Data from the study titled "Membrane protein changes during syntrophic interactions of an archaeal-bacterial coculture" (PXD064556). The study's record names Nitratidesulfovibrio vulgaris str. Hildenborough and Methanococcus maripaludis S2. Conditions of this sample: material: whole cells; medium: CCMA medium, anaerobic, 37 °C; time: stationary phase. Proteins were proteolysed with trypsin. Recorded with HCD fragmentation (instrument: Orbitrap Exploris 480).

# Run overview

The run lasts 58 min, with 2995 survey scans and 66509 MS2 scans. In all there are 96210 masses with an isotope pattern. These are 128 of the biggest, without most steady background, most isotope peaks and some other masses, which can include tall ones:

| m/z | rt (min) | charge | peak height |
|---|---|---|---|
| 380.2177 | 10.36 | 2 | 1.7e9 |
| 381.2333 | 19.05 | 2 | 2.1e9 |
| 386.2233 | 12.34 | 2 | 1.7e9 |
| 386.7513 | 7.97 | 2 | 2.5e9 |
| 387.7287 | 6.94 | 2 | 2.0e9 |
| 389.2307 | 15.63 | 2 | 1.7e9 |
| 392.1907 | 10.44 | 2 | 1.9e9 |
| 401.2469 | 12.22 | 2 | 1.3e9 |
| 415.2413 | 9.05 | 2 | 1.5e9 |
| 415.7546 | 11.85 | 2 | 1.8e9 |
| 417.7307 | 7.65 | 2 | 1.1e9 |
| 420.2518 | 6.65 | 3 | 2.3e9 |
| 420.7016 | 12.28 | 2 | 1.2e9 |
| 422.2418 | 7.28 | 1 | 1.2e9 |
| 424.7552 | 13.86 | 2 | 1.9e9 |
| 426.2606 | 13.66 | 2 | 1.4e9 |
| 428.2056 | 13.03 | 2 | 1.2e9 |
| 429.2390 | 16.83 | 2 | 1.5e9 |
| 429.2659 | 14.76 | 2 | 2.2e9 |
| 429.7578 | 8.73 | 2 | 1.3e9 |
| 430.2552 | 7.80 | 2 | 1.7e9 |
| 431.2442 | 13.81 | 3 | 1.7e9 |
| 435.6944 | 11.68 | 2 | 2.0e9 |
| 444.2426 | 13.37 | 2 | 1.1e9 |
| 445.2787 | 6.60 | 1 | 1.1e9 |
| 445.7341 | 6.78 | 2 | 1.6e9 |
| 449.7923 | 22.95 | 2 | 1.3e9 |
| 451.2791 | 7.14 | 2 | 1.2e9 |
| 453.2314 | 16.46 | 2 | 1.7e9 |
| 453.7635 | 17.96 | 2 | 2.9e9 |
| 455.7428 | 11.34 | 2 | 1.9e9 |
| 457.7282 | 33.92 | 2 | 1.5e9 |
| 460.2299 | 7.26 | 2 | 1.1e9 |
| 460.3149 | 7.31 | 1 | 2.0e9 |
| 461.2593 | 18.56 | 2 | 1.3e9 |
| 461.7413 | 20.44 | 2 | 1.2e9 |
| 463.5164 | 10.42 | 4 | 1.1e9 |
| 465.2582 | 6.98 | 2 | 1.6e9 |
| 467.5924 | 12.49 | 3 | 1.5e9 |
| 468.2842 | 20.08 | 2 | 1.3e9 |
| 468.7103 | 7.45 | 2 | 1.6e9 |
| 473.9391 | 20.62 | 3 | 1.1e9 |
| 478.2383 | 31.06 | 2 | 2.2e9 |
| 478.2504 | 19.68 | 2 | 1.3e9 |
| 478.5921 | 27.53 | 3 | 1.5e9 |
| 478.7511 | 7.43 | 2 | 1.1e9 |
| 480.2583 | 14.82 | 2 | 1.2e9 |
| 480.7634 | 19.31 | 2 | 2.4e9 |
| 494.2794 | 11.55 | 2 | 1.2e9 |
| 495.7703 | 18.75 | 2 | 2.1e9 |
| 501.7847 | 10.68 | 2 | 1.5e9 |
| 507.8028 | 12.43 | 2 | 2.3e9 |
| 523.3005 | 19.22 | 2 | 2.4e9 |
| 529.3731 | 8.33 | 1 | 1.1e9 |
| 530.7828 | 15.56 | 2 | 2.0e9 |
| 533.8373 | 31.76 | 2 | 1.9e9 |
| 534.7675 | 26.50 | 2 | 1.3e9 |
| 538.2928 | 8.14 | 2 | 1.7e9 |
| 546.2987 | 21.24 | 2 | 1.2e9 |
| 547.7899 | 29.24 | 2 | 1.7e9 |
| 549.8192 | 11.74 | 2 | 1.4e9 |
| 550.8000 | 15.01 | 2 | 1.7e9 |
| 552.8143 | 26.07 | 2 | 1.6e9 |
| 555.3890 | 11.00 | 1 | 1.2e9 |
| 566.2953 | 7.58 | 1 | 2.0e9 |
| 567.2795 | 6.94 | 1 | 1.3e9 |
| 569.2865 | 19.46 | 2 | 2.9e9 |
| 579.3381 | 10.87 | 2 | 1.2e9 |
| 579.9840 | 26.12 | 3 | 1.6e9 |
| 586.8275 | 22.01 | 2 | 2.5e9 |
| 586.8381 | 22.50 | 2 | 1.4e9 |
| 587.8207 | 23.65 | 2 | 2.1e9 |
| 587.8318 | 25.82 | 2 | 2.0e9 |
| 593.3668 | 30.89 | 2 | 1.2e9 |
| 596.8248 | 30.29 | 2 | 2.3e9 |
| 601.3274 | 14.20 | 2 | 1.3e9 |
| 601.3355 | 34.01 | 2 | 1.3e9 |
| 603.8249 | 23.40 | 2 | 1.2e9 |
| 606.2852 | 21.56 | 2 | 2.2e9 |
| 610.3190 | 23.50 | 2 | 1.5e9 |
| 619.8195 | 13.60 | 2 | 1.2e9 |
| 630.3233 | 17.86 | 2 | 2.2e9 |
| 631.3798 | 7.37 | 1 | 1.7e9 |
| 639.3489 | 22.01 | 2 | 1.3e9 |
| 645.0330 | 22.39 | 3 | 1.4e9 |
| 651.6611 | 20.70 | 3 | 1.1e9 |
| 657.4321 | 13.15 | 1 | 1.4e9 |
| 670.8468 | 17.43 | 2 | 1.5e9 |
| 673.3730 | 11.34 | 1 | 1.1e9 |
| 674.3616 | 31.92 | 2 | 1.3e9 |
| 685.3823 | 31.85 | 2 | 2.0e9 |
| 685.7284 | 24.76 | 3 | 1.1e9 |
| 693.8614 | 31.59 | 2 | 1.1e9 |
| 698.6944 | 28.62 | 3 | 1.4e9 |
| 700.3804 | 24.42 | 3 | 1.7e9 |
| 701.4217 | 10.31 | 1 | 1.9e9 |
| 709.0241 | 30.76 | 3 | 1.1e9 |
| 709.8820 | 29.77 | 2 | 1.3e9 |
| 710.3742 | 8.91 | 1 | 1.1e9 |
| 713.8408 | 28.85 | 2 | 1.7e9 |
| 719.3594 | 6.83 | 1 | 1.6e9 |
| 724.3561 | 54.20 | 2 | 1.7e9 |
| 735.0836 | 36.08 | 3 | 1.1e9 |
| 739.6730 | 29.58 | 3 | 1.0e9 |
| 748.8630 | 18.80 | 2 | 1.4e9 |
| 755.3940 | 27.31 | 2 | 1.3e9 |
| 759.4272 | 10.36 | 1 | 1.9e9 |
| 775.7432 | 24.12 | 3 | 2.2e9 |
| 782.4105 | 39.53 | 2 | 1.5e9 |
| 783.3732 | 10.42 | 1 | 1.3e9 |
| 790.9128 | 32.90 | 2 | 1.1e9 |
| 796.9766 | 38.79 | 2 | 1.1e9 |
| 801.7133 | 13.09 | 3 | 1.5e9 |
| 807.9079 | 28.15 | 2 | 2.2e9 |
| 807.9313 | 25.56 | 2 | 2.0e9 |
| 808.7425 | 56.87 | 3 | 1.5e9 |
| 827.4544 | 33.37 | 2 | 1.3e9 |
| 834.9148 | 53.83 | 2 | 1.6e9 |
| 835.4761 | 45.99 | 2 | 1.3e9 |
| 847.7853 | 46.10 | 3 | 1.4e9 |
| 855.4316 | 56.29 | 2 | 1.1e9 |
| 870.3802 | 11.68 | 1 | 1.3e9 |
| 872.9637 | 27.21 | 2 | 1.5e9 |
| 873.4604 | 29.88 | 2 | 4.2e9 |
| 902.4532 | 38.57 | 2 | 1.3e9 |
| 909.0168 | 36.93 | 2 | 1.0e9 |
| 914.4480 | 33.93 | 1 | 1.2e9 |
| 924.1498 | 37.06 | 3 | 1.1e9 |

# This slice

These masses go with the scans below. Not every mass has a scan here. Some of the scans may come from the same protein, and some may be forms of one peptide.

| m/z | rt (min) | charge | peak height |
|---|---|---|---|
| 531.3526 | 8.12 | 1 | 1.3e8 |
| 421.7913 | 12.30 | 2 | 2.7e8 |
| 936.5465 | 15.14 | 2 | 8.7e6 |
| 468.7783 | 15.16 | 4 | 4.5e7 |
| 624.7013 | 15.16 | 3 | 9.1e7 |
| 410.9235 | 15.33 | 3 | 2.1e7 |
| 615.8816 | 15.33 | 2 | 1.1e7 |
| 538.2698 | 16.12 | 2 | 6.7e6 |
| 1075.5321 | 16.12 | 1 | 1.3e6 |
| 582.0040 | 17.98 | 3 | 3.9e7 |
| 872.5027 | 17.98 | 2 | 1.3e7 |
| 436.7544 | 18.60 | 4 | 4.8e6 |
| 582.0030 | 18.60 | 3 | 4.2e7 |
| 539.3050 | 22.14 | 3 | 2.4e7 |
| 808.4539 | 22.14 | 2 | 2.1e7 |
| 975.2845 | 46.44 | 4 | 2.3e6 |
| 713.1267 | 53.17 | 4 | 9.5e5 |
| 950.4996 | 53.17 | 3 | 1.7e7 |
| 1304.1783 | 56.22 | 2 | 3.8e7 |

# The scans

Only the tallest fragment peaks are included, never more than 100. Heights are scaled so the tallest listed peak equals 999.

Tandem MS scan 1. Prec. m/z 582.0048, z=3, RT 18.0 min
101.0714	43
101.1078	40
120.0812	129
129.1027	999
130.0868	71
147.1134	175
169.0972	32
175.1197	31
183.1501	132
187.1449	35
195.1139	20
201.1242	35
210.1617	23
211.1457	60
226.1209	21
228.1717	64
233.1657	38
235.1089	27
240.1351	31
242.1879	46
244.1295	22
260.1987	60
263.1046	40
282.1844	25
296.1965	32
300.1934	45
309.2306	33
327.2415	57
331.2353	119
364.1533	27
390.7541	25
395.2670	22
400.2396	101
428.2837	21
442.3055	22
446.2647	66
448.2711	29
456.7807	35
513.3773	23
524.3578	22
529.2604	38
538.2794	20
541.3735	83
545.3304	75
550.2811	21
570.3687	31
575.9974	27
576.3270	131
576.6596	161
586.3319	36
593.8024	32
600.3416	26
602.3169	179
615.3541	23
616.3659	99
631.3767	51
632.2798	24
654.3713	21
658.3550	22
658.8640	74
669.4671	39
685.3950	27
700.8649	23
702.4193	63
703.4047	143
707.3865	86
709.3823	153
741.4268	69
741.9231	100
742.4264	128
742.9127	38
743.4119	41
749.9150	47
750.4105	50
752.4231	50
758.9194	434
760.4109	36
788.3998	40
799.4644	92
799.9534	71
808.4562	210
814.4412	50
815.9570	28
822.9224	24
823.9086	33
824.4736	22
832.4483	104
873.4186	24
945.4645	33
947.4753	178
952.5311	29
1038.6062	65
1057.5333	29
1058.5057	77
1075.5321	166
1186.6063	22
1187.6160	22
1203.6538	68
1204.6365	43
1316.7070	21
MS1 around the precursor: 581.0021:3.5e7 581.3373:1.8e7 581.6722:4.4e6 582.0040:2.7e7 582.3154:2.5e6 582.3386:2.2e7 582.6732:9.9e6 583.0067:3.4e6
Candidate: KVVTIKQDESAVDALK
Probability: 0.99
Source protein: Conserved hypothetical archaeal protein with 2 CBS domains (MMP0407, Q6M064, Methanococcus maripaludis)
Peak annotations:
  101.0714 immonium Q
  101.1078 a1
  129.1027 y1-H2O
  130.0868 y1-NH3
  147.1134 y1
  201.1242 int(VT)
  210.1617 b2-H2O
  211.1457 b2-NH3
  228.1717 b2
  242.1879 y2-H2O
  260.1987 y2
  282.1844 int(VVT-H2O)
  300.1934 int(VVT)
  309.2306 b3-H2O
  327.2415 b3
  331.2353 y3
  390.7541 b7-NH3 2+
  428.2837 b4
  442.3055 int(VTIK)
  446.2647 y4
  448.2711 b8-NH3 2+
  456.7807 b8 2+
  513.3773 a5
  529.2604 y10-H2O 2+
  538.2794 y10 2+
  541.3735 b5
  545.3304 y5
  575.9974 p-H2O 3+
  576.3270 p-NH3 3+
  576.6596 p-NH3 3+ iso1
  593.8024 y11-NH3 2+
  600.3416 b11 2+
  602.3169 y11 2+
  616.3659 y6
  658.8640 y12 2+
  669.4671 b6
  685.3950 y7-H2O
  700.8649 y13-NH3 2+
  703.4047 y7
  707.3865 b13 2+
  709.3823 y13 2+
  742.9127 b14 2+
  743.4119 b14 2+ iso1
  749.9150 y14-H2O 2+
  750.4105 y14-NH3 2+
  758.9194 y14 2+
  808.4562 y15 2+
  814.4412 y8-H2O
  832.4483 y8
  947.4753 y9
  1057.5333 y10-H2O
  1058.5057 y10-NH3
  1075.5321 y10
  1186.6063 y11-NH3
  1187.6160 y11-NH3 iso1
  1316.7070 y12
Another precursor seems to contribute: FDTVDKPAAPAAATQLK, charge 3, m/z 581.98; its peaks: b2 263.1046, b3 364.1533, y6 631.3767, y7 702.4193, y11 1038.6062

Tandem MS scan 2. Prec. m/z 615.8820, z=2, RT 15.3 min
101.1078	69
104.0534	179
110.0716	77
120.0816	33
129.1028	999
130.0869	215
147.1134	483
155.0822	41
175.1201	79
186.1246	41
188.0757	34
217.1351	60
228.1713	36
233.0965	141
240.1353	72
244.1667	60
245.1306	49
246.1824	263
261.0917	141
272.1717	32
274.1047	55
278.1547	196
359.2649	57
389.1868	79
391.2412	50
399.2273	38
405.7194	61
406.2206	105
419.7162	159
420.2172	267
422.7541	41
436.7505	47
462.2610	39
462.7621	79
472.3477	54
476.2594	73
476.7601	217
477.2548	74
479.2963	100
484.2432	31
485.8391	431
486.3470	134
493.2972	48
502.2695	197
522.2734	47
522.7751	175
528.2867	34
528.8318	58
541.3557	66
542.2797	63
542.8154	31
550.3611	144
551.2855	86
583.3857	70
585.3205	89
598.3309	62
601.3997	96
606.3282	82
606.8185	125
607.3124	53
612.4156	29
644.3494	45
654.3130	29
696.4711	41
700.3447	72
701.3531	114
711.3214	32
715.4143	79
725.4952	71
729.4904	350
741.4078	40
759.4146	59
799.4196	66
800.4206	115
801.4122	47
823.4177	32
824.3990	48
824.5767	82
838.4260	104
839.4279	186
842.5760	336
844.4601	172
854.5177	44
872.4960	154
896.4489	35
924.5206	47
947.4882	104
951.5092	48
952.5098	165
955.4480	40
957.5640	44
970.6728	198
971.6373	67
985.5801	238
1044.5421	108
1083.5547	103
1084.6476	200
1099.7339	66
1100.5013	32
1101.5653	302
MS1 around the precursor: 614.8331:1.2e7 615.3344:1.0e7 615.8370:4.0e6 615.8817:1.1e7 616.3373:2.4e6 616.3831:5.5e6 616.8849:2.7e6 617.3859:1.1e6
Candidate: MEKIKEIIVK
Probability: 0.99
Source protein: Conserved hypothetical archaeal protein with 2 CBS domains (MMP0407, Q6M064, Methanococcus maripaludis)
Peak annotations:
  101.1078 immonium K
  104.0534 immonium M
  129.1028 y1-H2O
  130.0869 y1-NH3
  147.1134 y1
  228.1713 y2-H2O
  233.0965 a2
  246.1824 y2
  261.0917 b2
  359.2649 y3
  389.1868 b3
  436.7505 b7 2+
  472.3477 y4
  485.8391 y8 2+
  493.2972 b8 2+
  502.2695 b4
  541.3557 y9-H2O 2+
  550.3611 y9 2+
  583.3857 y5-H2O
  601.3997 y5
  729.4904 y6
  759.4146 b6
  842.5760 y7
  872.4960 b7
  970.6728 y8
  985.5801 b8
  1084.6476 b9
Another precursor seems to contribute: KGPFVDGHLMK, charge 2, m/z 614.83; its peaks: b2 186.1246, y2 278.1547, y3 391.2412, y5 585.3205, y6 700.3447, y7 799.4196, b8 838.4260, b9 951.5092

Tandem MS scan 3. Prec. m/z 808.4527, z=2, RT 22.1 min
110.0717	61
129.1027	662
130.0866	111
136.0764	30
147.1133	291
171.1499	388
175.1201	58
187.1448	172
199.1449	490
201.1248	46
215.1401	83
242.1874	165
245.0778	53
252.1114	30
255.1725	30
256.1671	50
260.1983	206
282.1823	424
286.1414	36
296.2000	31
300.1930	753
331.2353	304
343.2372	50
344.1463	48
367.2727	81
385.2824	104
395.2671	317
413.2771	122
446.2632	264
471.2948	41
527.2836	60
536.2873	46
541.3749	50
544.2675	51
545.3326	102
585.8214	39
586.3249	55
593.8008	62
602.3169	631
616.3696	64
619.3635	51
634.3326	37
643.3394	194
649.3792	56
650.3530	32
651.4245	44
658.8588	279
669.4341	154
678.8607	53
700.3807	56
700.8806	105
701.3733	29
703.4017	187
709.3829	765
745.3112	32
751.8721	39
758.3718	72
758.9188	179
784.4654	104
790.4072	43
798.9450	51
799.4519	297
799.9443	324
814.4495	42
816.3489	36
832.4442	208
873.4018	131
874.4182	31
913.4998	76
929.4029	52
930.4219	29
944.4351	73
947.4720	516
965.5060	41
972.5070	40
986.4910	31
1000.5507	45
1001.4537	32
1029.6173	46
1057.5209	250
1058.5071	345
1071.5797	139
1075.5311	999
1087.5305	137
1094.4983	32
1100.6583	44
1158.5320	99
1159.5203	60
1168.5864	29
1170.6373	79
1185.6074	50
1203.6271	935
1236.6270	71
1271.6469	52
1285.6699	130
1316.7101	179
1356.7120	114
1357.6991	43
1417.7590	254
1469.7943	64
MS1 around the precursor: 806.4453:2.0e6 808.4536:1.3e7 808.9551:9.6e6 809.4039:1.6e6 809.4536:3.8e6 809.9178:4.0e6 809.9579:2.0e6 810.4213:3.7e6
Relative to scan 1, the neutral mass is about 128.10 Da lighter. Shared peaks include scan 1's y8, y9, y10, y11 2+, y12, y12 2+, y13 2+ and y14 2+. Shifted by that mass, divided by the ion's charge: that scan's b3 to 199.1449 (b2 here), b5 to 413.2771 (b4 here), b6 to 541.3749 (b5 here), b11 2+ to 536.2873 (b10 2+ here), b13 2+ to 643.3394 (b12 2+ here).
Candidate: VVTIKQDESAVDALK
Probability: 0.99
Source protein: Conserved hypothetical archaeal protein with 2 CBS domains (MMP0407, Q6M064, Methanococcus maripaludis)
Peak annotations:
  129.1027 y1-H2O
  130.0866 y1-NH3
  147.1133 y1
  171.1499 a2
  187.1448 int(TI-CO)
  199.1449 b2
  201.1248 int(VT)
  215.1401 int(TI)
  242.1874 y2-H2O
  245.0778 int(DE)
  260.1983 y2
  282.1823 b3-H2O
  286.1414 int(AVD)
  300.1930 b3
  331.2353 y3
  343.2372 int(TIK)
  385.2824 a4
  395.2671 b4-H2O
  413.2771 b4
  446.2632 y4
  471.2948 int(TIKQ)
  527.2836 b10-H2O 2+
  536.2873 b10 2+
  541.3749 b5
  545.3326 y5
  585.8214 b11 2+
  586.3249 b11 2+ iso1
  593.8008 y11-NH3 2+
  602.3169 y11 2+
  616.3696 y6
  634.3326 b12-H2O 2+
  643.3394 b12 2+
  651.4245 b6-H2O
  658.8588 y12 2+
  669.4341 b6
  678.8607 b13 2+
  700.3807 y13-H2O 2+
  703.4017 y7
  709.3829 y13 2+
  758.9188 y14 2+
  784.4654 b7
  799.4519 p-H2O 2+
  799.9443 p-NH3 2+
  832.4442 y8
  913.4998 b8
  947.4720 y9
  1057.5209 y10-H2O
  1058.5071 y10-NH3
  1071.5797 b10
  1075.5311 y10
  1170.6373 b11
  1185.6074 y11-H2O
  1203.6271 y11
  1285.6699 b12
  1316.7101 y12
  1356.7120 b13
  1417.7590 y13
  1469.7943 b14

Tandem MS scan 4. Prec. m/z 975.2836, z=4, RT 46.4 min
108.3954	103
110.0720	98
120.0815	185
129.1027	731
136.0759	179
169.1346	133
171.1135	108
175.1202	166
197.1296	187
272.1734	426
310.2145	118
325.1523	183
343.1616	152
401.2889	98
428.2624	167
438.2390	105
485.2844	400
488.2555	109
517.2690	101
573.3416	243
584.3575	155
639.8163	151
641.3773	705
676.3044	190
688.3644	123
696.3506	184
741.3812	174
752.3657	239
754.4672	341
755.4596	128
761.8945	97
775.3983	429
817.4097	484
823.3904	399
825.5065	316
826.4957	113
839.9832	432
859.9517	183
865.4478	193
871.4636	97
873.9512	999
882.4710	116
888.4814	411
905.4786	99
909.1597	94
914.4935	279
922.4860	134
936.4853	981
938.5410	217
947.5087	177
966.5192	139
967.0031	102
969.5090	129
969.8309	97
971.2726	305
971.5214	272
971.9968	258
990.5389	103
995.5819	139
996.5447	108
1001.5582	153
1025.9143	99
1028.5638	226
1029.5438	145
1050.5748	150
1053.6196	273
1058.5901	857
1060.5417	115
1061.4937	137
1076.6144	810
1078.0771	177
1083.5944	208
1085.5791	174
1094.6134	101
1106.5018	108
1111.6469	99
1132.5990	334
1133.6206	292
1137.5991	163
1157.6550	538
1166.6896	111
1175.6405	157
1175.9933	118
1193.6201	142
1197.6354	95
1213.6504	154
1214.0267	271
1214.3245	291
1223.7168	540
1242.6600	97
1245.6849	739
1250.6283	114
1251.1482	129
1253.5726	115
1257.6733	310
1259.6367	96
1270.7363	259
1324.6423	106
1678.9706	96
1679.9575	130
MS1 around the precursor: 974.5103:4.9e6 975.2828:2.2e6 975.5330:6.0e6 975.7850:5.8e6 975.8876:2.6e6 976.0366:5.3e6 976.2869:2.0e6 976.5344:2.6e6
Candidate: KMDLYGDGREIINQLPVINSENKLVGILSDGDILR
Probability: 0.99
Source protein: Conserved hypothetical archaeal protein with 2 CBS domains (MMP0407, Q6M064, Methanococcus maripaludis)
Peak annotations:
  136.0759 immonium Y
  175.1202 y1
  310.2145 int(LPV)
  401.2889 y3
  488.2555 b4
  573.3416 y5
  639.8163 b11 2+
  688.3644 y6
  696.3506 b12 2+
  775.3983 y7
  817.4097 b14 2+
  865.4478 b15-NH3 2+
  871.4636 y8-NH3
  873.9512 b15 2+
  888.4814 y8
  914.4935 b24 3+
  922.4860 b16 2+
  947.5087 b25 3+
  966.5192 b26 3+
  971.9968 b17 2+
  1001.5582 y9
  1025.9143 y28 3+
  1028.5638 b18 2+
  1058.5901 y10
  1076.6144 y20 2+
  1085.5791 b19 2+
  1137.5991 y31 3+
  1157.6550 y11
  1193.6201 b21 2+
  1213.6504 y33 3+
  1245.6849 y23-NH3 2+
  1250.6283 b22 2+
  1270.7363 y12

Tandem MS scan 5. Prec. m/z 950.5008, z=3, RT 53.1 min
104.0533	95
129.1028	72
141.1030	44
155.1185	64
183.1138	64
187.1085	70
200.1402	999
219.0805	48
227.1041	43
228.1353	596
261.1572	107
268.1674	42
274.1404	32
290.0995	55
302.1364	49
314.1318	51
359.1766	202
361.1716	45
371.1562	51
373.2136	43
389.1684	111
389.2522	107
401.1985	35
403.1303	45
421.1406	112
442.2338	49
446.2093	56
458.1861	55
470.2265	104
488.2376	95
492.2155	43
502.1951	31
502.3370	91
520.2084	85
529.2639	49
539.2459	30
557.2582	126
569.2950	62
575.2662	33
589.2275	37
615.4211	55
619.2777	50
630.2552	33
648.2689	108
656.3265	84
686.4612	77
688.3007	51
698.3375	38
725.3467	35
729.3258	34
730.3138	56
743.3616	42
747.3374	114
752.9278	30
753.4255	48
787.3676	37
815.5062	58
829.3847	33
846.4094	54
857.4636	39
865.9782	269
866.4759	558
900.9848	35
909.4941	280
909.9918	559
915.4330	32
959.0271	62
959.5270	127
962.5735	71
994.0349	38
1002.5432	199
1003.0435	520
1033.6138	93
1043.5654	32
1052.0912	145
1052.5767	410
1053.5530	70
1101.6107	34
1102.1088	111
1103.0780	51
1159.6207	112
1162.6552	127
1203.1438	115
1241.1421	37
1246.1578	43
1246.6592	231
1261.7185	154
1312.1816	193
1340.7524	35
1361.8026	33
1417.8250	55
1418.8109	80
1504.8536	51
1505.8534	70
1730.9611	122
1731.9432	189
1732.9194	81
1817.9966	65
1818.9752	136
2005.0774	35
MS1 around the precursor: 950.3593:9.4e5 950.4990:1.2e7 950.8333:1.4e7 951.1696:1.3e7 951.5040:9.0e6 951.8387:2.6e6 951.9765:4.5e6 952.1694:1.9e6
Candidate: NIMSSDVVSVSPESGVVEAFEALLKNK
Probability: 0.99
Source protein: Conserved hypothetical archaeal protein with 2 CBS domains (MMP0407, Q6M064, Methanococcus maripaludis)
Peak annotations:
  104.0533 immonium M
  129.1028 y1-H2O
  187.1085 int(VS)
  200.1402 a2
  219.0805 int(MS)
  227.1041 int(PE)
  228.1353 b2
  261.1572 y2
  274.1404 int(SVS)
  290.0995 int(SSD)
  302.1364 int(SDV)
  359.1766 b3
  371.1562 int(PESG)
  373.2136 int(VSVS)
  389.1684 int(SSDV)
  389.2522 y3
  421.1406 int(MSSD)
  446.2093 b4
  470.2265 int(PESGV)
  502.3370 y4
  569.2950 int(PESGVV)
  615.4211 y5
  630.2552 b6-H2O
  648.2689 b6
  686.4612 y6
  729.3258 b7-H2O
  730.3138 b7-NH3
  747.3374 b7
  752.9278 y14 2+
  753.4255 y14 2+ iso1
  815.5062 y7
  829.3847 b8-NH3
  846.4094 b8
  857.4636 y16-NH3 2+
  865.9782 y16 2+
  900.9848 y17-NH3 2+
  909.4941 y17 2+
  909.9918 y17 2+ iso1
  915.4330 b9-H2O
  959.0271 y18 2+
  959.5270 y18 2+ iso1
  962.5735 y8
  994.0349 y19-NH3 2+
  1002.5432 y19 2+
  1033.6138 y9
  1043.5654 y20-NH3 2+
  1052.0912 y20 2+
  1101.6107 y21 2+
  1162.6552 y10
  1246.1578 y24 2+
  1261.7185 y11
  1417.8250 y13
  1504.8536 y14
  1505.8534 y14 iso1
  1730.9611 y16
  1817.9966 y17

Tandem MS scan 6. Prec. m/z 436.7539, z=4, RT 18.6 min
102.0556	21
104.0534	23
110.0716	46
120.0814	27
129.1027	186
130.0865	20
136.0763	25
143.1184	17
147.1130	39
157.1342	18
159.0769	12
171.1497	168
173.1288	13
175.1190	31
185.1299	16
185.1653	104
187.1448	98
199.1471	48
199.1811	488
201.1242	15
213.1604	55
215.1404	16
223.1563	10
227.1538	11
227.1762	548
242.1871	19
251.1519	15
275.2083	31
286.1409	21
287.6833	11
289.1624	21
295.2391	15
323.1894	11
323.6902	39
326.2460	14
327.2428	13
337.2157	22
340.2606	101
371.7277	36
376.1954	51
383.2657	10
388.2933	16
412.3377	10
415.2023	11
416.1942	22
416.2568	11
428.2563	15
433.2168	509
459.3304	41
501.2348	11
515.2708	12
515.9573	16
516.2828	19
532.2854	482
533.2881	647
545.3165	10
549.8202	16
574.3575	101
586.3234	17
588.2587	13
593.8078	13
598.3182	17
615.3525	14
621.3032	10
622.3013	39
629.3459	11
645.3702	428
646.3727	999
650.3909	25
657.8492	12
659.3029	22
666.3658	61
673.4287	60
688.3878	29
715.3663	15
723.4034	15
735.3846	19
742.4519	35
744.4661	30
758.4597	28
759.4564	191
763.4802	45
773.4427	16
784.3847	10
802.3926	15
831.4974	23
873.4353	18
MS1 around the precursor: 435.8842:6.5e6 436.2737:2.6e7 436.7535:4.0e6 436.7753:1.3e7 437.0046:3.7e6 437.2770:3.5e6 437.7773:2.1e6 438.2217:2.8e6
Relative to scan 3, this peptide measures about 128.10 Da heavier. Shared peaks include that scan's b2 and y1. Moved by the same mass: that scan's y2 to 388.2933 (y3 here), y3 to 459.3304 (y4 here), y4 to 574.3575 (y5 here), y5 to 673.4287 (y6 here), y6 to 744.4661 (y7 here).
Candidate: VVTIKQDESAVDALKK
Probability: 0.99
Source protein: Conserved hypothetical archaeal protein with 2 CBS domains (MMP0407, Q6M064, Methanococcus maripaludis)
Peak annotations:
  102.0556 immonium E
  129.1027 y1-H2O
  130.0865 y1-NH3
  147.1130 y1
  171.1497 a2
  199.1471 b2
  275.2083 y2
  286.1409 int(AVD)
  287.6833 y5 2+
  337.2157 y6 2+
  388.2933 y3
  416.2568 y8 2+
  459.3304 y4
  501.2348 int(KQDE)
  515.9573 y14 3+
  574.3575 y5
  593.8078 y11-NH3 2+
  657.8492 y12-NH3 2+
  666.3658 y12 2+
  673.4287 y6
  744.4661 y7
  831.4974 y8
Another precursor seems to contribute: ILIVGSGGR, charge 2, m/z 436.27; its peaks: y1 175.1190, b2 227.1762, y3 289.1624, b3 340.2606, y4 376.1954, y5 433.2168, y6 532.2854, y7 645.3702, y8 758.4597

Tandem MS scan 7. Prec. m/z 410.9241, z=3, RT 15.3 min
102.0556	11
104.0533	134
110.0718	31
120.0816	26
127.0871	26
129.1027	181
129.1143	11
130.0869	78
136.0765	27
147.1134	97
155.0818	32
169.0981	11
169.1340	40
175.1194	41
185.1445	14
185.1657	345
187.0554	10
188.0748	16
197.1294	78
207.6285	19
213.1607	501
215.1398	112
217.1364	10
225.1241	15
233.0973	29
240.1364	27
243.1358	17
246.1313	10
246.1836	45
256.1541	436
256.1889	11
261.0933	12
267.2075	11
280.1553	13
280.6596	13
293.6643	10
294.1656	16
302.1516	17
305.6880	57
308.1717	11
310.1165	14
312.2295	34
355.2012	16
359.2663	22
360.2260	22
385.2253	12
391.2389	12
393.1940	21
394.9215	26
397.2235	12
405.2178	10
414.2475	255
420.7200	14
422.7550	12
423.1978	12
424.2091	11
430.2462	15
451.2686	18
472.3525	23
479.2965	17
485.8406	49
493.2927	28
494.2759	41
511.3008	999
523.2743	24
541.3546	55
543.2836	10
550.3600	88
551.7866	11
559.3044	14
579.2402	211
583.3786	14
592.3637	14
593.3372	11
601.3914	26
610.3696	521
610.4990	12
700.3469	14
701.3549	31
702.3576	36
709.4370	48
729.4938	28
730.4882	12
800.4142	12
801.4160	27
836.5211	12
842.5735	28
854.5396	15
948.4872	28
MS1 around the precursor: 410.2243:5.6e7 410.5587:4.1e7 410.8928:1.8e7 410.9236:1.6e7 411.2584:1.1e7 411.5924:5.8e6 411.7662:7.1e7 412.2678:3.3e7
Same neutral mass as scan 2, in a different charge state and at about the same time. Recurring here: that scan's y2, y3, y4, y5, y6, y7, y8 2+ and y9 2+.
Candidate: MEKIKEIIVK
Probability: 0.90
Source protein: Conserved hypothetical archaeal protein with 2 CBS domains (MMP0407, Q6M064, Methanococcus maripaludis)
Peak annotations:
  102.0556 immonium E
  104.0533 immonium M
  129.1027 y1-H2O
  130.0869 y1-NH3
  147.1134 y1
  233.0973 a2
  246.1836 y2
  261.0933 b2
  359.2663 y3
  472.3525 y4
  485.8406 y8 2+
  493.2927 b8 2+
  541.3546 y9-H2O 2+
  550.3600 y9 2+
  583.3786 y5-H2O
  601.3914 y5
  729.4938 y6
  842.5735 y7
Another precursor seems to contribute: LVVPPAAR, charge 2, m/z 411.77; its peaks: y1 175.1194, b2 213.1607, b3 312.2295, y4 414.2475, y5 511.3008, y6 610.3696, y7 709.4370

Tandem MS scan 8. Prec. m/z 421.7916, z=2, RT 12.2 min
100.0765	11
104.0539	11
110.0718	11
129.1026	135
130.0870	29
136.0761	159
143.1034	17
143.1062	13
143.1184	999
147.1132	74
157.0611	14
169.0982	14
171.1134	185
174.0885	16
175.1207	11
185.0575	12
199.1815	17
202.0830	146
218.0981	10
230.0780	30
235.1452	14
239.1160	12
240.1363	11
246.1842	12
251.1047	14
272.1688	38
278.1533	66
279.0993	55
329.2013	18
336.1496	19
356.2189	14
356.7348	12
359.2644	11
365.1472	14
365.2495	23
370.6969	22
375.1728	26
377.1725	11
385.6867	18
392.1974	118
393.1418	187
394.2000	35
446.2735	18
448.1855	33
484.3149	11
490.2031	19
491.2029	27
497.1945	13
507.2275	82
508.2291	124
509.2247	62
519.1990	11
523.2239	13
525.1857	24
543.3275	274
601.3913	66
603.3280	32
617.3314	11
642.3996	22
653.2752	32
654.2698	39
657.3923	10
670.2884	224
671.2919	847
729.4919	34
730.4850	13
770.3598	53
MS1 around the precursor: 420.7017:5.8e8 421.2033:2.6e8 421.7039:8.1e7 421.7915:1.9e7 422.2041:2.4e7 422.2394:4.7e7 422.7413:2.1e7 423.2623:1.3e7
Against scan 2, the neutral mass is about 388.18 Da lighter. The peaks in common include that scan's y1, y2, y3, y5 and y6. Shifted by that mass: scan 2's b7 to 484.3149 (b4 here).
Candidate: IKEIIVK
Probability: 0.65
Source protein: Conserved hypothetical archaeal protein with 2 CBS domains (MMP0407, Q6M064, Methanococcus maripaludis), if the peptide is right
Peak annotations:
  129.1026 y1-H2O
  130.0870 y1-NH3
  147.1132 y1
  246.1842 y2
  356.7348 y6-NH3 2+
  359.2644 y3
  365.2495 y6 2+
  484.3149 b4
  601.3913 y5
  729.4919 y6

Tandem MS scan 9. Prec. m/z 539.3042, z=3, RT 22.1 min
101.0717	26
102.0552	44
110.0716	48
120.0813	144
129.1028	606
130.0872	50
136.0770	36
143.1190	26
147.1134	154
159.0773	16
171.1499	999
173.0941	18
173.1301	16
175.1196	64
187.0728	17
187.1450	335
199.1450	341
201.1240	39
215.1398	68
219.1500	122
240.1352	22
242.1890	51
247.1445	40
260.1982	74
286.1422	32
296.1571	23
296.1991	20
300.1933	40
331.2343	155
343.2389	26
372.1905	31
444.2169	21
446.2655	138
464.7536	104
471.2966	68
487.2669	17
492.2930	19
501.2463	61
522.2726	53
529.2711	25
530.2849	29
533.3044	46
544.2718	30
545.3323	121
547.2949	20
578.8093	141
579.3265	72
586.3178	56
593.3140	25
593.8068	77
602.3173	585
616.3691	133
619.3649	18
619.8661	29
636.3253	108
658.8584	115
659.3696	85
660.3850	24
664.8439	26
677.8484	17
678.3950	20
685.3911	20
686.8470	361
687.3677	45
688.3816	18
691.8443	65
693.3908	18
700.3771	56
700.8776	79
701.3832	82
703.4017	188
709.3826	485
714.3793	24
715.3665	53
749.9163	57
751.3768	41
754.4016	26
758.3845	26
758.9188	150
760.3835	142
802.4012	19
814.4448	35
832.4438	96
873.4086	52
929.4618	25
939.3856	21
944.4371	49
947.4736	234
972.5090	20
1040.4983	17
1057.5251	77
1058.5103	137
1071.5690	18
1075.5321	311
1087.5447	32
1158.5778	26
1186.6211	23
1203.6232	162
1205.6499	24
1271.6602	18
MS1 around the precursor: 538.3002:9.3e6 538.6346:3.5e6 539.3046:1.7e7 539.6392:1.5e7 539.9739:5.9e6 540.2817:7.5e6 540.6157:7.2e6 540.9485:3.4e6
The same neutral mass as scan 3, at another charge and at about the same time. Recurring here: scan 3's y8, y9, y10, y11, y11 2+, y12 2+, y13 2+ and y14 2+.
Candidate: VVTIKQDESAVDALK
Probability: 0.99
Source protein: Conserved hypothetical archaeal protein with 2 CBS domains (MMP0407, Q6M064, Methanococcus maripaludis)
Peak annotations:
  101.0717 immonium Q
  102.0552 immonium E
  129.1028 y1-H2O
  130.0872 y1-NH3
  147.1134 y1
  159.0773 int(SA)
  171.1499 a2
  173.1301 int(VT-CO)
  187.0728 int(DA)
  187.1450 int(TI-CO)
  199.1450 b2
  201.1240 int(VT)
  215.1398 int(TI)
  242.1890 y2-H2O
  260.1982 y2
  286.1422 int(AVD)
  300.1933 b3
  331.2343 y3
  372.1905 int(KQD)
  446.2655 y4
  471.2966 int(TIKQ)
  533.3044 p-H2O 3+
  545.3323 y5
  593.3140 y11-H2O 2+
  593.8068 y11-NH3 2+
  602.3173 y11 2+
  616.3691 y6
  658.8584 y12 2+
  685.3911 y7-H2O
  700.3771 y13-H2O 2+
  700.8776 y13-H2O 2+ iso1
  701.3832 y13-H2O 2+ iso2
  703.4017 y7
  709.3826 y13 2+
  749.9163 y14-H2O 2+
  758.9188 y14 2+
  832.4438 y8
  929.4618 y9-H2O
  947.4736 y9
  1057.5251 y10-H2O
  1058.5103 y10-NH3
  1071.5690 b10
  1075.5321 y10
  1203.6232 y11

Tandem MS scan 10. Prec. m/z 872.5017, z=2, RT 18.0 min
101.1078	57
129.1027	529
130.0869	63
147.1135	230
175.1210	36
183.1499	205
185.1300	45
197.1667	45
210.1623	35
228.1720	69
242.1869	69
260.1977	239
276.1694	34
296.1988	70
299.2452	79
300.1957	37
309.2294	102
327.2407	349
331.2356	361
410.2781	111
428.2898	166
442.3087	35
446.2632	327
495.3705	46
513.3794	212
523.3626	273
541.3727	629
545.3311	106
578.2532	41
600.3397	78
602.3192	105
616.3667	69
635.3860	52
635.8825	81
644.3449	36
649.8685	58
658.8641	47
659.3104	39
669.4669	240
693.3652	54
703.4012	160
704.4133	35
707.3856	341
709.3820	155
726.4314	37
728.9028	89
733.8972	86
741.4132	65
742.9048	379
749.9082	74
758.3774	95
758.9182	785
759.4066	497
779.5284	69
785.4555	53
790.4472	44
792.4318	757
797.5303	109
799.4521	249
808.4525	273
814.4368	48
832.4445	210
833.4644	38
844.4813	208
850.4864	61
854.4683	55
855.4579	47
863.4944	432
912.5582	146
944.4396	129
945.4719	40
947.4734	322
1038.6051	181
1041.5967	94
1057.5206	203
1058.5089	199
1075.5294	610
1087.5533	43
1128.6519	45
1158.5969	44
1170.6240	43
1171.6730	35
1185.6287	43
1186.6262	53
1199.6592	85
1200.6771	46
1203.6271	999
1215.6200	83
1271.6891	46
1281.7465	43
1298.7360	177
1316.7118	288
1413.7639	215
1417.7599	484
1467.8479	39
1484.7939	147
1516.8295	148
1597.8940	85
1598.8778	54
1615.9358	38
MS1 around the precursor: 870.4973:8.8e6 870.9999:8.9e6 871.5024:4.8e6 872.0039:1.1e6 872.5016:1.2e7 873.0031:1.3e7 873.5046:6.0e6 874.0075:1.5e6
The same neutral mass as scan 1, at another charge and at about the same time. Recurring here: scan 1's y9, y10, y11 2+, y12, y12 2+, y13 2+, y14 2+ and y15 2+.
Candidate: KVVTIKQDESAVDALK
Probability: 0.99
Source protein: Conserved hypothetical archaeal protein with 2 CBS domains (MMP0407, Q6M064, Methanococcus maripaludis)
Peak annotations:
  101.1078 a1
  129.1027 y1-H2O
  130.0869 y1-NH3
  147.1135 y1
  185.1300 int(AL)
  210.1623 b2-H2O
  228.1720 b2
  242.1869 y2-H2O
  260.1977 y2
  299.2452 a3
  300.1957 int(VVT)
  309.2294 b3-H2O
  327.2407 b3
  331.2356 y3
  410.2781 b4-H2O
  428.2898 b4
  446.2632 y4
  513.3794 a5
  523.3626 b5-H2O
  541.3727 b5
  545.3311 y5
  600.3397 b11 2+
  602.3192 y11 2+
  616.3667 y6
  649.8685 b12 2+
  658.8641 y12 2+
  669.4669 b6
  703.4012 y7
  707.3856 b13 2+
  709.3820 y13 2+
  733.8972 b14-H2O 2+
  742.9048 b14 2+
  749.9082 y14-H2O 2+
  758.9182 y14 2+
  790.4472 b15-H2O 2+
  797.5303 b7
  799.4521 b15 2+
  808.4525 y15 2+
  814.4368 y8-H2O
  832.4445 y8
  863.4944 p-H2O 2+
  912.5582 b8
  947.4734 y9
  1041.5967 b9
  1057.5206 y10-H2O
  1058.5089 y10-NH3
  1075.5294 y10
  1171.6730 a11
  1199.6592 b11
  1203.6271 y11
  1298.7360 b12
  1316.7118 y12
  1413.7639 b13
  1417.7599 y13
  1484.7939 b14
  1516.8295 y14
  1597.8940 b15
  1598.8778 y15-NH3

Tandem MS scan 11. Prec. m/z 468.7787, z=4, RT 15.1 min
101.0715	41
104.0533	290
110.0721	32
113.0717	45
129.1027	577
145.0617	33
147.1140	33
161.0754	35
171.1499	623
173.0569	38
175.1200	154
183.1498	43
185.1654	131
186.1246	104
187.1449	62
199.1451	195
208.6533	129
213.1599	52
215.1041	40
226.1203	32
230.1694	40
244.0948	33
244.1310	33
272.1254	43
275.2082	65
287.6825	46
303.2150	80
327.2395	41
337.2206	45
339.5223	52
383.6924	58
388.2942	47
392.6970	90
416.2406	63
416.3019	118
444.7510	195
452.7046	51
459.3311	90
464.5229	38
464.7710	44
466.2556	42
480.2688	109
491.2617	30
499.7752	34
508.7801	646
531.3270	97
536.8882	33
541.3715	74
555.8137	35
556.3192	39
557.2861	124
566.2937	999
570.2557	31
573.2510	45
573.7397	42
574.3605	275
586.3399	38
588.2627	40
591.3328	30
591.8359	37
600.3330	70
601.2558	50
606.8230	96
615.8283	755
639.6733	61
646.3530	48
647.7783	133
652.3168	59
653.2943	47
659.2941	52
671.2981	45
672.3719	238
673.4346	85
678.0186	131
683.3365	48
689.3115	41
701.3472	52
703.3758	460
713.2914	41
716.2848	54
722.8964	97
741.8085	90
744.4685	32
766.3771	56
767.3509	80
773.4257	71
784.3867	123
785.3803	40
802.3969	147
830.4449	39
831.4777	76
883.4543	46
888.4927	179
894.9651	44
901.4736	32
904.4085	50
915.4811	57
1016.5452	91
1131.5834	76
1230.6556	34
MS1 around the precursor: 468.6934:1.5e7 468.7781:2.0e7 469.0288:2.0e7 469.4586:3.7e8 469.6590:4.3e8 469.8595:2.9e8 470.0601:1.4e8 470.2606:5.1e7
Relative to scan 1, the neutral mass is about 128.09 Da heavier. The peaks in common include that scan's b3, b5, b11 2+ and y1. Shifted by that mass: scan 1's y2 to 388.2942 (y3 here), y3 to 459.3311 (y4 here), y4 to 574.3605 (y5 here), y5 to 673.4346 (y6 here), y6 to 744.4685 (y7 here).
Candidate: KVVTIKQDESAVDALKK
Probability: 0.90
Source protein: Conserved hypothetical archaeal protein with 2 CBS domains (MMP0407, Q6M064, Methanococcus maripaludis)
Peak annotations:
  101.0715 immonium Q
  129.1027 y1-H2O
  147.1140 y1
  230.1694 y4 2+
  275.2082 y2
  287.6825 y5 2+
  327.2395 b3
  337.2206 y6 2+
  388.2942 y3
  459.3311 y4
  464.5229 p-NH3 4+
  464.7710 p-NH3 4+ iso1
  541.3715 b5
  555.8137 b10-H2O 2+
  556.3192 b10-H2O 2+ iso1
  574.3605 y5
  591.3328 b11-H2O 2+
  591.8359 b11-H2O 2+ iso1
  600.3330 b11 2+
  673.4346 y6
  722.8964 y13 2+
  744.4685 y7
  773.4257 y14 2+
  831.4777 y8
Another precursor seems to contribute: GGMGSGMMQMHDGEGPHR, charge 4, m/z 468.69; its peaks: y1 175.1200, y4 466.2556, y6 652.3168, y7 767.3509, y8 904.4085

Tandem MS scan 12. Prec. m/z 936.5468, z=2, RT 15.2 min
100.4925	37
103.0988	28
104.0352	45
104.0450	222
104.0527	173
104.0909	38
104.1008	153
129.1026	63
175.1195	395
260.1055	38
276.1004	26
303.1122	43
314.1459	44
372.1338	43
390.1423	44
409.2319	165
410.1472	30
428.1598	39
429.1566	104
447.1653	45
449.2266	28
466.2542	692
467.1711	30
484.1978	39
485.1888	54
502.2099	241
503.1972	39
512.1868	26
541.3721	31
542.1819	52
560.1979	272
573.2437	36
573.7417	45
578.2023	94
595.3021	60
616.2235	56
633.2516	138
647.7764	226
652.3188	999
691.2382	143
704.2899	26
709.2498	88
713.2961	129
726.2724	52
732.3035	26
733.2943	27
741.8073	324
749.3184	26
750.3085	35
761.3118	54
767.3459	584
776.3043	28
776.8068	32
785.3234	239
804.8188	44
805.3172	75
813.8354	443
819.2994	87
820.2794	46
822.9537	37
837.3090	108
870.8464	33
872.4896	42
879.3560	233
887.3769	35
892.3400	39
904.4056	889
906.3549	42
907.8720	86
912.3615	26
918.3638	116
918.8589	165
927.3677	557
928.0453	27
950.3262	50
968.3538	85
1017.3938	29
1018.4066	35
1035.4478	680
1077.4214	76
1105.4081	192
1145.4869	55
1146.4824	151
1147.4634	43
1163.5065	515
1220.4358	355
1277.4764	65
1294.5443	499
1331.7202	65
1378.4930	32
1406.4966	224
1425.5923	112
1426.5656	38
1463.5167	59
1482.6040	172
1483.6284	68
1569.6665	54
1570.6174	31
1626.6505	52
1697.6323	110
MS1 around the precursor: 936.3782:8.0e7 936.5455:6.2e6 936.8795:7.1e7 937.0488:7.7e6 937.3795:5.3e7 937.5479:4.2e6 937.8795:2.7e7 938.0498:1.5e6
Compared with scan 1, this peptide measures about 128.09 Da heavier. Recurring here: scan 1's b5. Shifted by that mass, divided by the ion's charge: that scan's y14 2+ to 822.9537 (y15 2+ here), y15 2+ to 872.4896 (y16 2+ here).
Candidate: KVVTIKQDESAVDALKK
Probability: 0.60
Source protein: Conserved hypothetical archaeal protein with 2 CBS domains (MMP0407, Q6M064, Methanococcus maripaludis), if the peptide is right
Peak annotations:
  129.1026 y1-H2O
  541.3721 b5
  822.9537 y15 2+
  872.4896 y16 2+
  928.0453 p-NH3 2+
  1331.7202 y12
Another precursor seems to contribute: GGMGSGMMQMHDGEGPHR, charge 2, m/z 936.38; its peaks: y1 175.1195, b4 303.1122, b5 390.1423, y3 409.2319, b6 447.1653, y4 466.2542, b7 578.2023, y6 652.3188, b8 709.2498, y7 767.3459, b9 837.3090, y8 904.4056, y9 1035.4478, b11 1105.4081, y10 1163.5065, b12 1220.4358, y11 1294.5443, b14 1406.4966, b15 1463.5167, y13 1482.6040, y15 1626.6505, b17 1697.6323

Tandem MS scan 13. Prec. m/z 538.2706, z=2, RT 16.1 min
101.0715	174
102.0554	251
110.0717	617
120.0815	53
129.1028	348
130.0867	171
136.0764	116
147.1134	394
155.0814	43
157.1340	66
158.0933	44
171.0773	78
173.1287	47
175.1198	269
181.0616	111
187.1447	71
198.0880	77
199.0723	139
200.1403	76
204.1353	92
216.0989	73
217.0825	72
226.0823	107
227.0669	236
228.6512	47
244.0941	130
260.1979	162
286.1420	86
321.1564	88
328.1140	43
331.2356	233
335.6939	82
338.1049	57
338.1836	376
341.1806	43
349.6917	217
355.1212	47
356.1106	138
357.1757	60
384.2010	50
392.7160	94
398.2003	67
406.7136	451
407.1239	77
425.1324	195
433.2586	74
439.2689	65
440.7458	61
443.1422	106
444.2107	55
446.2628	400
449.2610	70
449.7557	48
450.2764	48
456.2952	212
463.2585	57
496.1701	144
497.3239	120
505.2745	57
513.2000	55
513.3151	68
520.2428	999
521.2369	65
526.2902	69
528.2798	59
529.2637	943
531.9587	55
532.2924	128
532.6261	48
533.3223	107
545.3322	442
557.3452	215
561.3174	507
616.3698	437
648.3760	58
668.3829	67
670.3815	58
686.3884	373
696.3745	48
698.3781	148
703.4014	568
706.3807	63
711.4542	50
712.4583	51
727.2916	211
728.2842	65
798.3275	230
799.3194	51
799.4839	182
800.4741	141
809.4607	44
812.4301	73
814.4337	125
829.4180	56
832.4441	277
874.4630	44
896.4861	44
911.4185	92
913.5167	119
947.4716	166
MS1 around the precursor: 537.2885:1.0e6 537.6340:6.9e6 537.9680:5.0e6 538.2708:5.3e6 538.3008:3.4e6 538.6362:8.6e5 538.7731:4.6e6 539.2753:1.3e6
Against scan 9, this peptide measures about 540.36 Da lighter. Shared peaks include that scan's y2, y3, y4, y5, y6, y7, y8 and y9.
Candidate: QDESAVDALK
Probability: 0.99
Source protein: Conserved hypothetical archaeal protein with 2 CBS domains (MMP0407, Q6M064, Methanococcus maripaludis)
Peak annotations:
  101.0715 a1
  102.0554 immonium E
  129.1028 y1-H2O
  130.0867 y1-NH3
  147.1134 y1
  216.0989 a2
  226.0823 b2-H2O
  227.0669 b2-NH3
  244.0941 b2
  260.1979 y2
  286.1420 int(AVD)
  331.2356 y3
  356.1106 b3-NH3
  357.1757 int(AVDA)
  443.1422 b4-NH3
  446.2628 y4
  513.2000 b5-H2O
  529.2637 p-H2O 2+
  545.3322 y5
  616.3698 y6
  703.4014 y7
  727.2916 b7-H2O
  798.3275 b8-H2O
  799.3194 b8-NH3
  814.4337 y8-H2O
  832.4441 y8
  911.4185 b9-H2O
  947.4716 y9
Another precursor seems to contribute: RYLQHNIETPLAR, charge 3, m/z 537.63; its peaks: y1 175.1198, b3 433.2586, y4 456.2952, y5 557.3452, b4 561.3174, y6 686.3884, b5 698.3781, y8 913.5167

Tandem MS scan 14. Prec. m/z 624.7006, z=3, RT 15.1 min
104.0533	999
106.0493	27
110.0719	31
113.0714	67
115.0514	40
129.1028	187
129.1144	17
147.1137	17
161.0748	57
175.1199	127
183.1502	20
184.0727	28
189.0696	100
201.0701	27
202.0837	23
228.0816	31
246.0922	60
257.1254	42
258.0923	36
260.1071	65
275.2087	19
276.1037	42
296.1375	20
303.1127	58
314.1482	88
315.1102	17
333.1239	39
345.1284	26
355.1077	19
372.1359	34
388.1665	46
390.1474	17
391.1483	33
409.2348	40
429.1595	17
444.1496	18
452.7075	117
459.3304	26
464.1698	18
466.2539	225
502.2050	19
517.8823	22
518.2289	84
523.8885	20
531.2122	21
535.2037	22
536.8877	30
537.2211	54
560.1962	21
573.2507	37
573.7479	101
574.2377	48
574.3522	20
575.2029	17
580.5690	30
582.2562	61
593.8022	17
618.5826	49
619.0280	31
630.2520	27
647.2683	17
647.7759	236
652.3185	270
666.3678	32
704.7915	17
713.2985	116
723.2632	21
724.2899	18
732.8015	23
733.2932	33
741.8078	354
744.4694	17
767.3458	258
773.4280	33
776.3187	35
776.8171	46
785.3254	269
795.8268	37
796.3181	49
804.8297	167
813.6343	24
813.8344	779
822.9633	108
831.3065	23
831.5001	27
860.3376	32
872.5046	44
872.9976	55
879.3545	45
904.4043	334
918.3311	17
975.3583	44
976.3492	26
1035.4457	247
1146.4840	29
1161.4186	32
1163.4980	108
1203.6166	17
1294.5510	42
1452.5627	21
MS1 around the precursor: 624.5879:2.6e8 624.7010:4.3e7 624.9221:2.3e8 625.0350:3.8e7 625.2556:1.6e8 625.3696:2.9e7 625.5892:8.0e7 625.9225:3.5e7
The same neutral mass as scan 11, in a different charge state and at about the same time. The peaks in common include scan 11's y1, y2, y4, y5, y7 and y14 2+.
Candidate: KVVTIKQDESAVDALKK
Probability: 0.90
Source protein: Conserved hypothetical archaeal protein with 2 CBS domains (MMP0407, Q6M064, Methanococcus maripaludis)
Peak annotations:
  129.1028 y1-H2O
  147.1137 y1
  275.2087 y2
  459.3304 y4
  574.3522 y5
  593.8022 y11-NH3 2+
  619.0280 p-NH3 3+
  666.3678 y12 2+
  744.4694 y7
  773.4280 y14 2+
  822.9633 y15 2+
  831.5001 y8
  872.5046 y16 2+
  1203.6166 y11
Another precursor seems to contribute: GGMGSGMMQMHDGEGPHR, charge 3, m/z 624.59; its peaks: b2 115.0514, y1 175.1199, b3 246.0922, b4 303.1127, b5 390.1474, y3 409.2348, y4 466.2539, y6 652.3185, y7 767.3458, y8 904.4043, y9 1035.4457, y10 1163.4980, y11 1294.5510

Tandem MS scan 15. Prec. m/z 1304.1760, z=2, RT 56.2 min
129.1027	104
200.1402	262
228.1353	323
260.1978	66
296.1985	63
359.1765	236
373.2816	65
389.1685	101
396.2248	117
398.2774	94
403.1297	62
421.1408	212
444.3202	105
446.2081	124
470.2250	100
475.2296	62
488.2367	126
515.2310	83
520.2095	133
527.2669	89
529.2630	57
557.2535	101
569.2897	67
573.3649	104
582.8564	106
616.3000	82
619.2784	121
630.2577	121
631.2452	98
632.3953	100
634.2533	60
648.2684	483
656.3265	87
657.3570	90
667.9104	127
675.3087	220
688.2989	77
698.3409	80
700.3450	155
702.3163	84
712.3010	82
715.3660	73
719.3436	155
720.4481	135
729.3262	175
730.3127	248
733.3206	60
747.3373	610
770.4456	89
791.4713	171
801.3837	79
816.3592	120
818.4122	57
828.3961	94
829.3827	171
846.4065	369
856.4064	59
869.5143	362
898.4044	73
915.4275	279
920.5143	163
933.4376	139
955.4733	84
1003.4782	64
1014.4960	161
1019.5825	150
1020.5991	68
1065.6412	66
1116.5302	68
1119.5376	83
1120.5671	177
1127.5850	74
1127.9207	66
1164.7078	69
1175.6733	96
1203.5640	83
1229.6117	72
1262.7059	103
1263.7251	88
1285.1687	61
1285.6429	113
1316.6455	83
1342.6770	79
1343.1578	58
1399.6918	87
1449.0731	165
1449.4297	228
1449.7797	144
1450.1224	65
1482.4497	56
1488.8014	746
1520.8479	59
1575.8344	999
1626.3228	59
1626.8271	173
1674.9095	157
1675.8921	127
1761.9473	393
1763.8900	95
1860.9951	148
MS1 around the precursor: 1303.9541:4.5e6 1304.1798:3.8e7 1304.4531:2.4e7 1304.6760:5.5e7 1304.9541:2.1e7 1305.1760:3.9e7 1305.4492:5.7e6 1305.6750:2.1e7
Compared with scan 5, this peptide measures about 242.14 Da lighter. Shared peaks include that scan's b2, b3, b4, b6, b7 and b8. Shifted by that mass: that scan's y4 to 260.1978 (y2 here), y5 to 373.2816 (y3 here), y6 to 444.3202 (y4 here), y7 to 573.3649 (y5 here), y9 to 791.4713 (y7 here).
Candidate: NIMSSDVVSVSPESGVVEAFEALLK
Probability: 0.99
Source protein: Conserved hypothetical archaeal protein with 2 CBS domains (MMP0407, Q6M064, Methanococcus maripaludis)
Peak annotations:
  129.1027 y1-H2O
  200.1402 a2
  228.1353 b2
  260.1978 y2
  359.1765 b3
  373.2816 y3
  389.1685 int(SSDV)
  421.1408 int(MSSD)
  444.3202 y4
  446.2081 b4
  470.2250 int(PESGV)
  515.2310 b5-H2O
  573.3649 y5
  630.2577 b6-H2O
  631.2452 b6-NH3
  648.2684 b6
  719.3436 a7
  729.3262 b7-H2O
  730.3127 b7-NH3
  747.3373 b7
  791.4713 y7
  818.4122 a8
  828.3961 b8-H2O
  829.3827 b8-NH3
  846.4065 b8
  915.4275 b9-H2O
  920.5143 y8
  933.4376 b9
  1014.4960 b10-H2O
  1019.5825 y9
  1119.5376 b11
  1175.6733 y11
  1262.7059 y12
  1488.8014 y14
  1575.8344 y15
  1674.9095 y16
  1761.9473 y17
  1860.9951 y18

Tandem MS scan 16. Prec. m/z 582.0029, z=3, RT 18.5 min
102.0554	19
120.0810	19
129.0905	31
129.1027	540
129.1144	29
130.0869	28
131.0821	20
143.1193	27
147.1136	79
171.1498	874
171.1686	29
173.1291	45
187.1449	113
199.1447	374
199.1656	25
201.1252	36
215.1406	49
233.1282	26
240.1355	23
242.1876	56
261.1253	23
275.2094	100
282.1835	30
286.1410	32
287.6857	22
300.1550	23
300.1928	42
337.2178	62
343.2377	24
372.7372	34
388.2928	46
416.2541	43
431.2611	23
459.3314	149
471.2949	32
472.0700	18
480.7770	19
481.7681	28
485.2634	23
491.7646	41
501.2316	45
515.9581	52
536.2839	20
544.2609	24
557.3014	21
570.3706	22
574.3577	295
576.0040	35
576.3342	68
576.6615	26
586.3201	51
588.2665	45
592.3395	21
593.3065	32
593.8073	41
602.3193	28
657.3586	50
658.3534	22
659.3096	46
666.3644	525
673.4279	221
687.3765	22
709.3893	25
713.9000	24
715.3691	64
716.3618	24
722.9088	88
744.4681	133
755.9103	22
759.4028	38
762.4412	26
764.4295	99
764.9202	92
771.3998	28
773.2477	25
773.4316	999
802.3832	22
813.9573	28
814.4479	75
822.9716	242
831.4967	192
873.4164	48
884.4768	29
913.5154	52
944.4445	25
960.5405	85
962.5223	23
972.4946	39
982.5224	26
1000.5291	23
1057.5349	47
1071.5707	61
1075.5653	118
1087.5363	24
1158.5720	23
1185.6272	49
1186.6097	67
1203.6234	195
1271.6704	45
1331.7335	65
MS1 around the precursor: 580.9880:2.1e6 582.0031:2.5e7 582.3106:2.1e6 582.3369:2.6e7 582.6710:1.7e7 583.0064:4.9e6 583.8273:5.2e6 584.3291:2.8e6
Same neutral mass as scan 6, at another charge and at about the same time. Shared peaks include that scan's y5 2+, y6, y6 2+, y7, y8, y8 2+, y12 2+ and y14 3+.
Candidate: VVTIKQDESAVDALKK
Probability: 0.99
Source protein: Conserved hypothetical archaeal protein with 2 CBS domains (MMP0407, Q6M064, Methanococcus maripaludis)
Peak annotations:
  102.0554 immonium E
  129.1027 y1-H2O
  130.0869 y1-NH3
  147.1136 y1
  171.1498 a2
  173.1291 int(VT-CO)
  187.1449 int(TI-CO)
  199.1447 b2
  201.1252 int(VT)
  215.1406 int(TI)
  242.1876 int(IK)
  275.2094 y2
  282.1835 b3-H2O
  286.1410 int(AVD)
  287.6857 y5 2+
  300.1550 int(DAL)
  300.1928 b3
  337.2178 y6 2+
  343.2377 int(TIK)
  372.7372 y7 2+
  388.2928 y3
  416.2541 y8 2+
  459.3314 y4
  471.2949 int(TIKQ)
  480.7770 y9 2+
  491.7646 b9-H2O 2+
  501.2316 int(KQDE)
  515.9581 y14 3+
  536.2839 b10 2+
  574.3577 y5
  576.0040 p-H2O 3+
  576.3342 p-NH3 3+
  593.3065 y11-H2O 2+
  593.8073 y11-NH3 2+
  602.3193 y11 2+
  657.3586 y12-H2O 2+
  666.3644 y12 2+
  673.4279 y6
  713.9000 y13-H2O 2+
  722.9088 y13 2+
  744.4681 y7
  764.4295 y14-H2O 2+
  764.9202 y14-NH3 2+
  773.4316 y14 2+
  813.9573 y15-H2O 2+
  814.4479 y15-NH3 2+
  822.9716 y15 2+
  831.4967 y8
  913.5154 b8
  960.5405 y9
  982.5224 b9-H2O
  1000.5291 b9
  1071.5707 b10
  1075.5653 y10
  1185.6272 y11-H2O
  1186.6097 y11-NH3
  1203.6234 y11
  1331.7335 y12

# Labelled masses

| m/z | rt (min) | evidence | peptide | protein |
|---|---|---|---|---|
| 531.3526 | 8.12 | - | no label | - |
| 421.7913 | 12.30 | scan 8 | IKEIIVK (uncertain) | Conserved hypothetical archaeal protein with 2 CBS domains (Q6M064), if the peptide is right |
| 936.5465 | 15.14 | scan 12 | KVVTIKQDESAVDALKK (uncertain) | Conserved hypothetical archaeal protein with 2 CBS domains (Q6M064), if the peptide is right |
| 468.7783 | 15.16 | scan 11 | KVVTIKQDESAVDALKK | Conserved hypothetical archaeal protein with 2 CBS domains (Q6M064) |
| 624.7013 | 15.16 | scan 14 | KVVTIKQDESAVDALKK | Conserved hypothetical archaeal protein with 2 CBS domains (Q6M064) |
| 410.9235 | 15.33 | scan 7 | MEKIKEIIVK | Conserved hypothetical archaeal protein with 2 CBS domains (Q6M064) |
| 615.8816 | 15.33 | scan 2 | MEKIKEIIVK | Conserved hypothetical archaeal protein with 2 CBS domains (Q6M064) |
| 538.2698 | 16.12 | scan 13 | QDESAVDALK | Conserved hypothetical archaeal protein with 2 CBS domains (Q6M064) |
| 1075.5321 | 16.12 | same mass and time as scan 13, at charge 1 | QDESAVDALK | Conserved hypothetical archaeal protein with 2 CBS domains (Q6M064) |
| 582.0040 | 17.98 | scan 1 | KVVTIKQDESAVDALK | Conserved hypothetical archaeal protein with 2 CBS domains (Q6M064) |
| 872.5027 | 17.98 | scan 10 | KVVTIKQDESAVDALK | Conserved hypothetical archaeal protein with 2 CBS domains (Q6M064) |
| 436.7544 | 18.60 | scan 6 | VVTIKQDESAVDALKK | Conserved hypothetical archaeal protein with 2 CBS domains (Q6M064) |
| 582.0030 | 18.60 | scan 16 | VVTIKQDESAVDALKK | Conserved hypothetical archaeal protein with 2 CBS domains (Q6M064) |
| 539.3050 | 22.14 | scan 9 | VVTIKQDESAVDALK | Conserved hypothetical archaeal protein with 2 CBS domains (Q6M064) |
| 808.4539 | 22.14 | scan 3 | VVTIKQDESAVDALK | Conserved hypothetical archaeal protein with 2 CBS domains (Q6M064) |
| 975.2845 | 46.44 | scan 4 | KMDLYGDGREIINQLPVINSENKLVGILSDGDILR | Conserved hypothetical archaeal protein with 2 CBS domains (Q6M064) |
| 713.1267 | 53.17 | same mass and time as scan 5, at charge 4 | NIMSSDVVSVSPESGVVEAFEALLKNK | Conserved hypothetical archaeal protein with 2 CBS domains (Q6M064) |
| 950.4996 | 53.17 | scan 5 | NIMSSDVVSVSPESGVVEAFEALLKNK | Conserved hypothetical archaeal protein with 2 CBS domains (Q6M064) |
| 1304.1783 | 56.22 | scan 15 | NIMSSDVVSVSPESGVVEAFEALLK | Conserved hypothetical archaeal protein with 2 CBS domains (Q6M064) |

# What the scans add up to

- Scans 1, 2, 3, 4, 5, 6, 7, 9, 10, 11, 13, 14, 15 and 16: 9 peptides of Conserved hypothetical archaeal protein with 2 CBS domains (MMP0407, Q6M064, Methanococcus maripaludis). These scans cover residues 1-37 and 81-131 of its 137 residues. Scans 8 and 12 may belong here too.